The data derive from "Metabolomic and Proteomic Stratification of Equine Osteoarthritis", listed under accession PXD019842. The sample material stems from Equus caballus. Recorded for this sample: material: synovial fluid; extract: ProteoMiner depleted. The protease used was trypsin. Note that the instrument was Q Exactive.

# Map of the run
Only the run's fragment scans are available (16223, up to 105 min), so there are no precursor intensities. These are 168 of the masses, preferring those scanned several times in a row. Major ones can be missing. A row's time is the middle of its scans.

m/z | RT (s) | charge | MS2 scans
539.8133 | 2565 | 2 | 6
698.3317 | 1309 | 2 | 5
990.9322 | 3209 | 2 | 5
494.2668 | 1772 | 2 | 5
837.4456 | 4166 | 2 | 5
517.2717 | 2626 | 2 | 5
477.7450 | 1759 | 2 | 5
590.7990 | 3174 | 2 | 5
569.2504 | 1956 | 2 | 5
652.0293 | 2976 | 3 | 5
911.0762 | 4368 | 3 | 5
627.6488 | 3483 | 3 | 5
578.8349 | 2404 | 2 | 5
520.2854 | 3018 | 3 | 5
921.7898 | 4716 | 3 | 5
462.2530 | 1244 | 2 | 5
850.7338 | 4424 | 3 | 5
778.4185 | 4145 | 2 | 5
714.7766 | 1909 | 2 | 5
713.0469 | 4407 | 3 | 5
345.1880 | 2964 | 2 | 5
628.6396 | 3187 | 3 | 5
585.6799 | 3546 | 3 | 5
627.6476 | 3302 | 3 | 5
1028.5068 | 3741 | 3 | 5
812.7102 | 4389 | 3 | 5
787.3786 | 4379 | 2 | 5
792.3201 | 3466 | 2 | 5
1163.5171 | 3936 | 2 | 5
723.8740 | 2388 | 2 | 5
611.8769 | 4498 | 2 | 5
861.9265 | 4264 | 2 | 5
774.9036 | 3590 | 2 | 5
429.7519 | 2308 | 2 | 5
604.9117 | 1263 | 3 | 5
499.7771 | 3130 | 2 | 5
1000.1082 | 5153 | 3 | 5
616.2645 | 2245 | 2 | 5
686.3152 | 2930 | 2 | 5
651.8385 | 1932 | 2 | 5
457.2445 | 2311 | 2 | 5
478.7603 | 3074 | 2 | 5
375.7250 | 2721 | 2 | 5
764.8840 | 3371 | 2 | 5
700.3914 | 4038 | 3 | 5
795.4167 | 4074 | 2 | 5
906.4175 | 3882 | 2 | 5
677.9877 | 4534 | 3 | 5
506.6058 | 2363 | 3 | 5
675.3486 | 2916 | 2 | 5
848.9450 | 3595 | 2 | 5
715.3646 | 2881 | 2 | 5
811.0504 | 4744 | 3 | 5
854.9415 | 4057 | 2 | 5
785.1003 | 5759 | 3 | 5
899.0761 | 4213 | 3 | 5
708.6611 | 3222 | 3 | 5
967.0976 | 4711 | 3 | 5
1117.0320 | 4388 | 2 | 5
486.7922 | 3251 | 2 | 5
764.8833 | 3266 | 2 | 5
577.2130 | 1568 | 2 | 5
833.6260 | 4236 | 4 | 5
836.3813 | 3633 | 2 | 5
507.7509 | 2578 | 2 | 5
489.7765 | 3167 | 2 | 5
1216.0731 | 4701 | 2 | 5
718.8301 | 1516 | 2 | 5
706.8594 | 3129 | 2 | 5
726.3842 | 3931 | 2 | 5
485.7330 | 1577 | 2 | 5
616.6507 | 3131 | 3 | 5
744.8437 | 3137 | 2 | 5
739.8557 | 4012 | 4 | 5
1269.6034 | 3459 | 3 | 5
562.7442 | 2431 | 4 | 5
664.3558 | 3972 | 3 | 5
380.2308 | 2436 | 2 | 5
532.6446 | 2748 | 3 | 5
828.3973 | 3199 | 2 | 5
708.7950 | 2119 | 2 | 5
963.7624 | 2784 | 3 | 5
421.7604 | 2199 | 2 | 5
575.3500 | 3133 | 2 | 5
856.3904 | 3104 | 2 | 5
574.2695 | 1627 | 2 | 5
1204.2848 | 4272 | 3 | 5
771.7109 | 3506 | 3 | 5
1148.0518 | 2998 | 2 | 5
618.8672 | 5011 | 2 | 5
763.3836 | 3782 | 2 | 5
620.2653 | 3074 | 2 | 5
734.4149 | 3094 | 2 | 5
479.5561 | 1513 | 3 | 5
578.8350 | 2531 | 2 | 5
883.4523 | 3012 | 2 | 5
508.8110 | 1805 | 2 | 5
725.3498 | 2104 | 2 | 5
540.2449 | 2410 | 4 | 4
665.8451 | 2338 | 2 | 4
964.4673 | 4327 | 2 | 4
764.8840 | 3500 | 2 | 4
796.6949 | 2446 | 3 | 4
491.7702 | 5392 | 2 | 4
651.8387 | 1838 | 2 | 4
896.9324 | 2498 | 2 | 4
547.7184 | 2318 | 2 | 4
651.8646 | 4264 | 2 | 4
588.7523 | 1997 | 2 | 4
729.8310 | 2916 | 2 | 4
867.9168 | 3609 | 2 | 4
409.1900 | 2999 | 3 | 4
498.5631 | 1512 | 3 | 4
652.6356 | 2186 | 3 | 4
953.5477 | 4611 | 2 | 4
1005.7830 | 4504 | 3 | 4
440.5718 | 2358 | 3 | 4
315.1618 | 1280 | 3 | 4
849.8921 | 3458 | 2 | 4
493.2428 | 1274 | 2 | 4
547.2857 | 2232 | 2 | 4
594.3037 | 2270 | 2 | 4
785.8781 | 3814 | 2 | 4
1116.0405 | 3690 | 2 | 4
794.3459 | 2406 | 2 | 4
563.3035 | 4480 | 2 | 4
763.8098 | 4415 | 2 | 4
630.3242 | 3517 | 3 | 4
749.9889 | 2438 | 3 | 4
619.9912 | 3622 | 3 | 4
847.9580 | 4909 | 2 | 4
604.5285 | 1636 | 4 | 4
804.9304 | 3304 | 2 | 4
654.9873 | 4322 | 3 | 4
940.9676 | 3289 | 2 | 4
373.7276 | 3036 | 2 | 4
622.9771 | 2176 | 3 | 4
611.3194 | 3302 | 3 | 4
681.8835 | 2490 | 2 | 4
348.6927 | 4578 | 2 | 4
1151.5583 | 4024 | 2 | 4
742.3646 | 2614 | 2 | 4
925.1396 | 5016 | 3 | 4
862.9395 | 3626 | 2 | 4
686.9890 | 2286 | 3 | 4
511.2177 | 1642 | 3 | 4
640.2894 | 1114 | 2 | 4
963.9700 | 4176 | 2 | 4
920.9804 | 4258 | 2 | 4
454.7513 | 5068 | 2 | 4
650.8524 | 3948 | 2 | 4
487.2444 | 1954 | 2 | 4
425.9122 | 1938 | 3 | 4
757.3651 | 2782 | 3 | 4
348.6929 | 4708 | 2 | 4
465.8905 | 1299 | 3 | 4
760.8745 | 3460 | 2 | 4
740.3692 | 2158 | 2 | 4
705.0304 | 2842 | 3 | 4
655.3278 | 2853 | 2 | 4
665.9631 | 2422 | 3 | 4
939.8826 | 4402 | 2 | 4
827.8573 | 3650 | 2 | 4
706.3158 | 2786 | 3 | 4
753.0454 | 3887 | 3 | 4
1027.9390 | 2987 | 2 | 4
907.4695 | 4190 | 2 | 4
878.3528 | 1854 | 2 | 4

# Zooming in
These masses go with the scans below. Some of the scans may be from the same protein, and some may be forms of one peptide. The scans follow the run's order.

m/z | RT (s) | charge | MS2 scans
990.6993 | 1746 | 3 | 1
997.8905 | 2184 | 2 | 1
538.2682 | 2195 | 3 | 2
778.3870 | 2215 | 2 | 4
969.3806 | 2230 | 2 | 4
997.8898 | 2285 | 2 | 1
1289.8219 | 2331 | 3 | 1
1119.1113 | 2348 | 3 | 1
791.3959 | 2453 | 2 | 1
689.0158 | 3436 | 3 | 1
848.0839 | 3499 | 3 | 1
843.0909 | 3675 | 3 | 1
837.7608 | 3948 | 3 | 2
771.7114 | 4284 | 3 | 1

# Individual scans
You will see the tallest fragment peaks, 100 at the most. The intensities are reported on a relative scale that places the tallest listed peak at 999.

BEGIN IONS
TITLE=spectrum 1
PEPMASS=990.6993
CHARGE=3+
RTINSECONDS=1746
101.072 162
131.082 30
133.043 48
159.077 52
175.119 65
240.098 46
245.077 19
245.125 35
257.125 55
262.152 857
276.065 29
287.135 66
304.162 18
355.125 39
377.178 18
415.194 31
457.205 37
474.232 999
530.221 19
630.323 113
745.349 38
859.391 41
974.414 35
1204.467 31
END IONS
Candidate: SAQQDSDSDGQGDAC(+57.02)DEDDDNDGVPDSR (confidence 0.90)
Marked peaks:
474.232 y4
262.152 y2
101.072 imm. Q
630.323 y6
287.135 b3
175.119 y1
257.125 internal-QQ
159.077 b2
133.043 imm. C(cam)
859.391 y8
745.349 y7
457.205 y4-17
245.125 y2-17
974.414 y9
1204.467 y11
415.194 b4
131.082 a2
276.065 internal-C(+57.02)D
530.221 b5
245.077 internal-DE
377.178 y3

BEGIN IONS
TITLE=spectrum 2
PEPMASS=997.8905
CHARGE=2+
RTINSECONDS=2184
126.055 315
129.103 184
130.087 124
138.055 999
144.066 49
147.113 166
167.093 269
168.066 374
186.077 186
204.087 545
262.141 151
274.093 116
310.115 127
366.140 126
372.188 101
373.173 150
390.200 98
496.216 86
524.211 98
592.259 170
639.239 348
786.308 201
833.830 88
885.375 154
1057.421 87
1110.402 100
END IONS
Candidate: DVDH(+57.02)DFVGDAC(+57.02)DSDQDK (confidence 0.35) or (+57.02)-DVDHDFVGDAC(+57.02)DSDQDK (confidence 0.30)
Marked peaks (top candidate):
639.239 b5
786.308 b6
129.103 y1-18
592.259 y5
147.113 y1
885.375 b7
262.141 y2
373.173 y3-17
130.087 y1-17
372.188 y3-18
1110.402 y10
524.211 b4
390.200 y3
1057.421 b9
496.216 a4

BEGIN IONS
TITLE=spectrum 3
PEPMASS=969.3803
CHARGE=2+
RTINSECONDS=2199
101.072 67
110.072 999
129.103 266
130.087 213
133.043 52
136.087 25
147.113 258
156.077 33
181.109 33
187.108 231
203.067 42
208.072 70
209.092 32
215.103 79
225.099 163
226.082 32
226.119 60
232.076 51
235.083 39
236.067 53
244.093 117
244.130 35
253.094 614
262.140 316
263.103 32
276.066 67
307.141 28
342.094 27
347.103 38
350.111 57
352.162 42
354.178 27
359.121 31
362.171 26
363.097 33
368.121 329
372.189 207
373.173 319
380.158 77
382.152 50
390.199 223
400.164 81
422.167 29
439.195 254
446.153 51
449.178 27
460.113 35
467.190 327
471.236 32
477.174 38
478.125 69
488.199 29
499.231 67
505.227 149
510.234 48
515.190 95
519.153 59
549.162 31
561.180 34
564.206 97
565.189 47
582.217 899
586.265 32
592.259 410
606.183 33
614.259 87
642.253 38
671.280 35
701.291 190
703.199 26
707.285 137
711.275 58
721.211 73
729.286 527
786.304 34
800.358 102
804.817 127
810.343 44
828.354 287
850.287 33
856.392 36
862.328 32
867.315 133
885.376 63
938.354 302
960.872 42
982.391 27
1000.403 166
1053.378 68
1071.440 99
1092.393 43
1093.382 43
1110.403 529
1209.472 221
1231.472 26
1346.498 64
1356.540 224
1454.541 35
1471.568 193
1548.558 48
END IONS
Candidate: DVDHDFVGDAC(+57.02)DSDQDK (confidence 0.99)
Marked peaks:
110.072 imm. H
582.217 b5
253.094 internal-DH
1110.403 y10
729.286 b6
592.259 y5
368.121 internal-DHD
467.190 b4
373.173 y3-17
262.140 y2
938.354 y8
828.354 b7
129.103 y1-18
147.113 y1
439.195 a4
187.108 a2
1356.540 y12
390.199 y3
1209.472 y11
130.087 y1-17
372.189 y3-18
1471.568 y13
701.291 a6
1000.403 b9
225.099 internal-DH-28
505.227 y4
707.285 y6
867.315 y7
804.817 y14^2
244.093 internal-DQ
800.358 a7
1071.440 b10
564.206 b5-18
515.190 internal-DHDF
400.164 internal-HDF
215.103 b2
478.125 internal-C(+57.02)DSD
1053.378 y9
499.231 internal-HDFV
101.072 imm. Q
276.066 internal-C(+57.02)D
1346.498 b12
885.376 b8
711.275 b6-18
133.043 imm. C(cam)
232.076 internal-AC(+57.02)
446.153 internal-DSDQ
1548.558 b14
810.343 b7-18
1092.393 y10-18
1093.382 y10-17
960.872 precursor-17^2
203.067 internal-DS
352.162 internal-VDH
347.103 internal-DAC(+57.02)
1454.541 y13-17
244.130 y2-18
850.287 y7-17
363.097 internal-C(+57.02)DS
263.103 internal-DF
862.328 y15^2
359.121 internal-DQD
488.199 y4-17
982.391 b9-18
449.178 b4-18
362.171 internal-DFV
1231.472 b11

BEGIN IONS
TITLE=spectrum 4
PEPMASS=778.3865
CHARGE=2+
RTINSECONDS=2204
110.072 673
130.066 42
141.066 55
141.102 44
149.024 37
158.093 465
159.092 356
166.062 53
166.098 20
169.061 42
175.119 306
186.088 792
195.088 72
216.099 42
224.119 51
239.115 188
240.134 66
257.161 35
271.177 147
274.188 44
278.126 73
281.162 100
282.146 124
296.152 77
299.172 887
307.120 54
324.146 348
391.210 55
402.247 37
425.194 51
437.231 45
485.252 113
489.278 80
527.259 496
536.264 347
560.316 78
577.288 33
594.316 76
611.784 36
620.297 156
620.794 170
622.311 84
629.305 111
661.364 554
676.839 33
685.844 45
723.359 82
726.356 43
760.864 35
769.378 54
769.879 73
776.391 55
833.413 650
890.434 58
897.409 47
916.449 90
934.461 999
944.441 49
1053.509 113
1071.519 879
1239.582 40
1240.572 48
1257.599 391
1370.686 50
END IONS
Candidate: NALWHTGDTASQVR (confidence 0.99)
Marked peaks:
934.461 y9
299.172 b3
1071.519 y10
186.088 b2
110.072 imm. H
833.413 y8
661.364 y6
527.259 y10-18^2
158.093 a2
1257.599 y11
159.092 imm. W
324.146 internal-WH
536.264 y10^2
175.119 y1
239.115 internal-HT
620.794 y11-17^2
620.297 y11-18^2
271.177 a3
282.146 b3-17
485.252 b4
1053.509 y10-18
629.305 y11^2
281.162 b3-18
916.449 y9-18
622.311 b5
723.359 b6
489.278 y4
560.316 y5
296.152 internal-WH-28
594.316 a5
769.879 precursor-17^2
776.391 y7
769.378 precursor-18^2
425.194 internal-WHT
1370.686 y12
1240.572 y11-17
437.231 internal-LWH
685.844 y12^2
274.188 y2
169.061 b2-17
216.099 internal-SQ
1239.582 y11-18
402.247 y3
257.161 y2-17
676.839 y12-18^2

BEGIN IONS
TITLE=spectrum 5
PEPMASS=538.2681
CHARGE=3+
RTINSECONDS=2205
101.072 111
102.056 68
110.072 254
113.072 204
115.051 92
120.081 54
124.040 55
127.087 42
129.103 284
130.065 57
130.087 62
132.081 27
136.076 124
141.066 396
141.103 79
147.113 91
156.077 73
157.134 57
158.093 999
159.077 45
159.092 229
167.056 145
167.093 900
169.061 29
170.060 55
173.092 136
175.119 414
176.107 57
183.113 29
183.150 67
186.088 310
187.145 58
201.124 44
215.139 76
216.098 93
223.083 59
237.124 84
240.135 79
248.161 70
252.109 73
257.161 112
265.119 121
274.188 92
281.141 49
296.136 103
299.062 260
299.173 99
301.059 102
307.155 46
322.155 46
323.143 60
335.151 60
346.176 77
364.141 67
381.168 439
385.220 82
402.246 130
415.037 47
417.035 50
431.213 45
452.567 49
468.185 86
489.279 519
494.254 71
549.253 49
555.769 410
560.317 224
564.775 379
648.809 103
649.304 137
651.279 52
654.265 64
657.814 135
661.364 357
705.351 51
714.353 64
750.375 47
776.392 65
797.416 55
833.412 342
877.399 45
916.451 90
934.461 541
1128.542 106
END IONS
Compared with scan 4, this peptide measures about 57.02 Da heavier. Shared peaks include scan 4's y2, y3, y4, y5, y6, y7, y8 and y9. Moved by the same mass, divided by the ion's charge: that scan's y10 to 1128.542, y10^2 to 564.775, y11^2 to 657.814, y12^2 to 714.353.
Candidate: NALWH(+57.02)TGDTASQVR (confidence 0.90)
Marked peaks:
158.093 a2
934.461 y9
489.279 y4
381.168 internal-WH(+57.02)
175.119 y1
555.769 y10-18^2
141.066 internal-TG-18
564.775 y10^2
661.364 y6
833.412 y8
186.088 b2
110.072 imm. H
159.092 imm. W
560.317 y5
649.304 y11-17^2
173.092 internal-TA
657.814 y11^2
402.246 y3
257.161 y2-17
101.072 imm. Q
1128.542 y10
648.809 y11-18^2
296.136 internal-H(+57.02)T
299.173 b3
216.098 internal-SQ
274.188 y2
916.451 y9-18
468.185 internal-H(+57.02)TGD
385.220 y3-17
494.254 internal-LWH(+57.02)
776.392 y7
714.353 y12^2
705.351 y12-18^2
159.077 internal-TG
169.061 b2-17

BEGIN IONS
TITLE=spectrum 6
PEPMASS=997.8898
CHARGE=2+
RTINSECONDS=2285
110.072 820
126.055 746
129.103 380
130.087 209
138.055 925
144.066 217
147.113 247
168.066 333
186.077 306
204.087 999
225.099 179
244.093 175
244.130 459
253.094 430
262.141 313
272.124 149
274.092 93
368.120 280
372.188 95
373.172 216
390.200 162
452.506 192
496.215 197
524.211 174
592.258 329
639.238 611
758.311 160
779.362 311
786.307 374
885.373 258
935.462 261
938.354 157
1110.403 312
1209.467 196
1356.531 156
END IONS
Against scan 3, the neutral mass is about 57.02 Da heavier. Shared peaks include that scan's y1, y2, y3, y5, y8, y10, y11 and y12. Shifted by that mass: that scan's b2 to 272.124, b4 to 524.211, b5 to 639.238, b6 to 786.307, b7 to 885.373.
Candidate: (+57.02)-DVDHDFVGDAC(+57.02)DSDQDK (confidence 0.70)
Marked peaks:
110.072 imm. H
639.238 b5
244.130 a2
253.094 internal-DH
129.103 y1-18
786.307 b6
592.258 y5
262.141 y2
1110.403 y10
368.120 internal-DHD
885.373 b7
147.113 y1
373.172 y3-17
130.087 y1-17
496.215 a4
1209.467 y11
225.099 internal-DH-28
244.093 internal-DQ
524.211 b4
390.200 y3
758.311 a6
938.354 y8
1356.531 y12
272.124 b2
372.188 y3-18

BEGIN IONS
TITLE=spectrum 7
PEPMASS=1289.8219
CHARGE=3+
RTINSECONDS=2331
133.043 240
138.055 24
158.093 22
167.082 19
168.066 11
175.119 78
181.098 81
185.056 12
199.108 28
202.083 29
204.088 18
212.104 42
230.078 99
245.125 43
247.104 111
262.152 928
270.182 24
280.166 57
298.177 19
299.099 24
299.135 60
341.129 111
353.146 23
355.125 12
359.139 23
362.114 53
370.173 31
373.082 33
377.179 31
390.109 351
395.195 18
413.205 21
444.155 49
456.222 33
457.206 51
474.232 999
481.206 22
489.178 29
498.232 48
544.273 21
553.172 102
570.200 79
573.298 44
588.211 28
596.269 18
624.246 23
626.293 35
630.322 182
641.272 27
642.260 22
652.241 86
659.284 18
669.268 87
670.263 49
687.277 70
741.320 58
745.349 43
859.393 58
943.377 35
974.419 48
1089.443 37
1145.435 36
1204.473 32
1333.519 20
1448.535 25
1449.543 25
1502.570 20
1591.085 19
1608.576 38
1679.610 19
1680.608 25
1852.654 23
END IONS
Relative to scan 1, this peptide measures about 897.37 Da heavier. The peaks in common include scan 1's y2, y3, y4, y6, y7, y8, y9 and y11.
Candidate: DNC(+57.02)PTVPNSAQQDSDSDGQGDAC(+57.02)DEDDDNDGVPDSR (confidence 0.99)
Marked peaks:
474.232 y4
262.152 y2
390.109 b3
133.043 imm. C(cam)
630.322 y6
341.129 internal-C(+57.02)PT-18
230.078 b2
669.268 b6-18
181.098 internal-PT-18
570.200 b5-18
175.119 y1
687.277 b6
299.135 internal-PNS
859.393 y8
280.166 internal-PTV-18
362.114 a3
457.206 y4-17
974.419 y9
498.232 internal-PNSAQ
573.298 y5
245.125 y2-17
745.349 y7
212.104 internal-PN
1608.576 y14
1089.443 y10
626.293 internal-PNSAQQ
456.222 y4-18
373.082 b3-17
1204.473 y11
370.173 internal-PNSA
377.179 y3
202.083 a2
199.108 internal-PT
588.211 b5
1449.543 y13 isotope
1680.608 y15 isotope
1448.535 y13
359.139 internal-C(+57.02)PT
158.093 y1-17
1333.519 y12
1591.085 y30^2
298.177 internal-PTV
1679.610 y15
659.284 a6

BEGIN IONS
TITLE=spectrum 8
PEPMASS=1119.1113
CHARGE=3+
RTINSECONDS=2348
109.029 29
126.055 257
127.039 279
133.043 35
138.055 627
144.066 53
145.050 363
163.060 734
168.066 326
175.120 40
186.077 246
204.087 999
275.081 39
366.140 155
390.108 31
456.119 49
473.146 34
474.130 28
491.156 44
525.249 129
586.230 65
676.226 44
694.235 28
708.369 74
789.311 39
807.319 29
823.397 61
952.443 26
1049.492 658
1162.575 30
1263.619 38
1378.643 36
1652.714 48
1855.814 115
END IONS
Candidate: C(+57.02)N(+1702.58)DTIPEDYEIQR (confidence 0.90)
Marked peaks:
204.087 HexNAc
1049.492 y8
138.055 HexNAc fragment
168.066 HexNAc-2H2O
186.077 HexNAc-H2O
366.140 HexHexNAc
525.249 y8^2
1855.814 Y1
708.369 y5
586.230 b5-18
823.397 y6
144.066 HexNAc fragment
1652.714 Y0
491.156 b4
175.120 y1
275.081 b2
1263.619 y10
1378.643 y11
133.043 a1
473.146 b4-18
390.108 b3
1162.575 y9
474.130 b4-17
952.443 y7

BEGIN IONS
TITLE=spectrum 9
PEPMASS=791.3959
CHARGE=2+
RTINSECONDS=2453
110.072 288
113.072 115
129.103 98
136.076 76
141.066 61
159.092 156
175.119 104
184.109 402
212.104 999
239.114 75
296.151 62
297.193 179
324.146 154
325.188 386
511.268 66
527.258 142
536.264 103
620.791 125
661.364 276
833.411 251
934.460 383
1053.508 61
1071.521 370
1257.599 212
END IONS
Relative to scan 4, this peptide measures about 26.02 Da heavier. Recurring here: scan 4's y1, y6, y8, y9, y10, y10^2 and y11. Moved by the same mass: that scan's b2 to 212.104, b3 to 325.188, b4 to 511.268.
Candidate: (+26.02)-NALWHTGDTASQVR (confidence 0.90)
Marked peaks:
212.104 b2
184.109 a2
325.188 b3
934.460 y9
1071.521 y10
110.072 imm. H
661.364 y6
833.411 y8
1257.599 y11
297.193 a3
159.092 imm. W
324.146 internal-WH
527.258 y10-18^2
620.791 y11-17^2
113.072 a1
175.119 y1
536.264 y10^2
239.114 internal-HT
511.268 b4
296.151 internal-WH-28
1053.508 y10-18
141.066 b1

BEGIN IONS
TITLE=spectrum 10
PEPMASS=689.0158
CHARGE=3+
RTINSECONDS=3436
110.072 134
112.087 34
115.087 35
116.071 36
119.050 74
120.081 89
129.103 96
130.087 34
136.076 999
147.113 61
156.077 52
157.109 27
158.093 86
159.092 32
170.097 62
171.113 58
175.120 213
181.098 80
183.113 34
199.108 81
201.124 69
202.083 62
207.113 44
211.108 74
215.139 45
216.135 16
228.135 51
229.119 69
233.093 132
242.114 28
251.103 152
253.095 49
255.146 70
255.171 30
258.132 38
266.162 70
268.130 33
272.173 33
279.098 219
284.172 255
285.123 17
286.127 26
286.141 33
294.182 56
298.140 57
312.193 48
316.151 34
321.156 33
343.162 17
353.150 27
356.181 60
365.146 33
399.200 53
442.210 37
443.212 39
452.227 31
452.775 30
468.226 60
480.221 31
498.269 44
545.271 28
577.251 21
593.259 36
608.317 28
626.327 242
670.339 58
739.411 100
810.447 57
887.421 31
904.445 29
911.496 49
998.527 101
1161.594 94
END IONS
Candidate: YDLNSPTLYSTAIGAVDHK (confidence 0.99)
Marked peaks:
136.076 imm. Y
284.172 y2
626.327 y6
279.098 b2
251.103 a2
110.072 imm. H
998.527 y10
739.411 y7
129.103 y1-18
1161.594 y11
199.108 internal-PT
181.098 internal-PT-18
266.162 y2-18
201.124 internal-DL-28
229.119 internal-DL
202.083 internal-NS
147.113 y1
171.113 internal-IG
810.447 y8
294.182 internal-PTL-18
399.200 y3
228.135 internal-LN
253.095 internal-DH
911.496 y9
312.193 internal-PTL
215.139 internal-TL
498.269 y4
593.259 b5
130.087 y1-17
268.130 internal-SPT-18
286.141 internal-SPT
887.421 b8-17
904.445 b8
608.317 y6-18
343.162 internal-DLN

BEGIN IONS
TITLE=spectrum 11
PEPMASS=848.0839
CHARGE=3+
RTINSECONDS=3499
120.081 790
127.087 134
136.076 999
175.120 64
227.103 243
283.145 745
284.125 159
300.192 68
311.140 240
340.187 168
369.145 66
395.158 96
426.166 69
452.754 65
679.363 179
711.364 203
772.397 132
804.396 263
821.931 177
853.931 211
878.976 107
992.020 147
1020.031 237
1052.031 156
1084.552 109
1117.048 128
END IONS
Candidate: FYEGPELVADSNVVLDTTM(+15.99)RGGR (confidence 0.90)
Marked peaks:
136.076 imm. Y
120.081 imm. F
283.145 a2
804.396 y15^2
227.103 internal-PE
311.140 b2
1020.031 y20-64^2
853.931 y16^2
711.364 y13^2
679.363 y13-64^2
821.931 y16-64^2
340.187 internal-PEL
284.125 internal-EGP
1052.031 y20^2
772.397 y15-64^2
175.120 y1

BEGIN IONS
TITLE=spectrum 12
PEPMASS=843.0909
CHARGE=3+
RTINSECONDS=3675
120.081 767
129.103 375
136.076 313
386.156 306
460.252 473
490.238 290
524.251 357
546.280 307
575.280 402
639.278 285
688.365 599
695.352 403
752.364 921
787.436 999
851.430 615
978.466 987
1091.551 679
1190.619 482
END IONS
Candidate: VRFYEGPELVADSNVVLDTTM(+15.99)R (confidence 0.90)
Marked peaks:
787.436 y7-64
978.466 b8
120.081 imm. F
1091.551 b9
851.430 y7
688.365 y6-64
1190.619 b10
460.252 y4-64
695.352 b5
575.280 y5-64
524.251 y4
136.076 imm. Y
546.280 b9^2
639.278 y5

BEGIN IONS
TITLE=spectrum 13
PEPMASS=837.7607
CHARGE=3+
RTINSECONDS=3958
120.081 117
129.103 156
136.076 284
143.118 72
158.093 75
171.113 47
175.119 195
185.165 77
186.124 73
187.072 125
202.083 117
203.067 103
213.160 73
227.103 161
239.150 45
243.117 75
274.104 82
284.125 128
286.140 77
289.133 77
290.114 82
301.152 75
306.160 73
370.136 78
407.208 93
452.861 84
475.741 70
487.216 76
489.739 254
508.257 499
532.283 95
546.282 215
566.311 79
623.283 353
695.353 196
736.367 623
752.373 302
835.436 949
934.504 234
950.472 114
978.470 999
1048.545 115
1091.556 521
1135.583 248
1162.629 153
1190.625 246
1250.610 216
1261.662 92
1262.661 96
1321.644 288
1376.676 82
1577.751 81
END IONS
Compared with scan 12, this peptide measures about 15.99 Da lighter. The peaks in common include that scan's b5, b8, b9, b9^2 and b10. Shifted by that mass: scan 12's y4 to 508.257, y5 to 623.283, y7 to 835.436.
Candidate: VRFYEGPELVADSNVVLDTTMR (confidence 0.99)
Marked peaks:
978.470 b8
835.436 y7
736.367 y6
1091.556 b9
508.257 y4
623.283 y5
752.373 b6
1321.644 y12
136.076 imm. Y
489.739 b8^2
1135.583 y10
1190.625 b10
934.504 y8
1250.610 y11
546.282 b9^2
695.353 b5
175.119 y1
227.103 internal-PE
1162.629 a10
284.125 internal-EGP
187.072 internal-EG
202.083 internal-SN
120.081 imm. F
1048.545 y9
950.472 a8
203.067 internal-DS
1262.661 b11 isotope
407.208 y3
1261.662 b11
274.104 internal-ADS
1376.676 b12
1577.751 b14
566.311 b4
286.140 internal-VAD
289.133 y2-17
185.165 internal-LV-28
301.152 internal-SNV
158.093 y1-17
213.160 internal-LV
306.160 y2
143.118 internal-VA-28
171.113 internal-VA
239.150 b2-17

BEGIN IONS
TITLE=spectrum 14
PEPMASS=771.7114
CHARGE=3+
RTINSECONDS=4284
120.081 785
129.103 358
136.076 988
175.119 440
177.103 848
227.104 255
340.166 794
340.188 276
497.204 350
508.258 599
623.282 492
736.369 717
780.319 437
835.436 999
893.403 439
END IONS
Candidate: (+57.02)-FYEGPELVADSNVVLDTTMR (confidence 0.40)
Marked peaks:
835.436 y7
136.076 imm. Y
177.103 a1
340.166 a2
120.081 imm. F
736.369 y6
508.258 y4
623.282 y5
175.119 y1
893.403 b7
780.319 b6
497.204 b3
340.188 internal-PEL
227.104 internal-PE

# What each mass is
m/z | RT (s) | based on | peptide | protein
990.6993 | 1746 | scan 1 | SAQQDSDSDGQGDAC(+57.02)DEDDDNDGVPDSR | COMP
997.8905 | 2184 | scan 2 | DVDH(+57.02)DFVGDAC(+57.02)DSDQDK (only a guess) | COMP, if the peptide is right
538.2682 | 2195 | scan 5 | NALWH(+57.02)TGDTASQVR | COMP
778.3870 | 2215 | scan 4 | NALWHTGDTASQVR | COMP
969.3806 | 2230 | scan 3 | DVDHDFVGDAC(+57.02)DSDQDK | COMP
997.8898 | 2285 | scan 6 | (+57.02)-DVDHDFVGDAC(+57.02)DSDQDK (uncertain) | COMP, if the peptide is right
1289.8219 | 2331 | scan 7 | DNC(+57.02)PTVPNSAQQDSDSDGQGDAC(+57.02)DEDDDNDGVPDSR | COMP
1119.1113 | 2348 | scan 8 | C(+57.02)N(+1702.58)DTIPEDYEIQR | COMP
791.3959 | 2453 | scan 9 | (+26.02)-NALWHTGDTASQVR | COMP
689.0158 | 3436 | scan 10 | YDLNSPTLYSTAIGAVDHK | APOB
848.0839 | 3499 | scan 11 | FYEGPELVADSNVVLDTTM(+15.99)RGGR | COMP
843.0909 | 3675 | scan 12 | VRFYEGPELVADSNVVLDTTM(+15.99)R | COMP
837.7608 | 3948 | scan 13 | VRFYEGPELVADSNVVLDTTMR | COMP
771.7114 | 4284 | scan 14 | (+57.02)-FYEGPELVADSNVVLDTTMR (only a guess) | COMP, if the peptide is right

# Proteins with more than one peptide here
- Scans 1, 3, 4, 5, 7, 8, 9, 11, 12 and 13: 7 peptides of Cartilage oligomeric matrix protein (COMP, F6U3D3). These scans cover residues 424-440, 450-485, 656-669, 701-725 and 745-757 of its 761 residues. Scans 2, 6 and 14 may belong here too.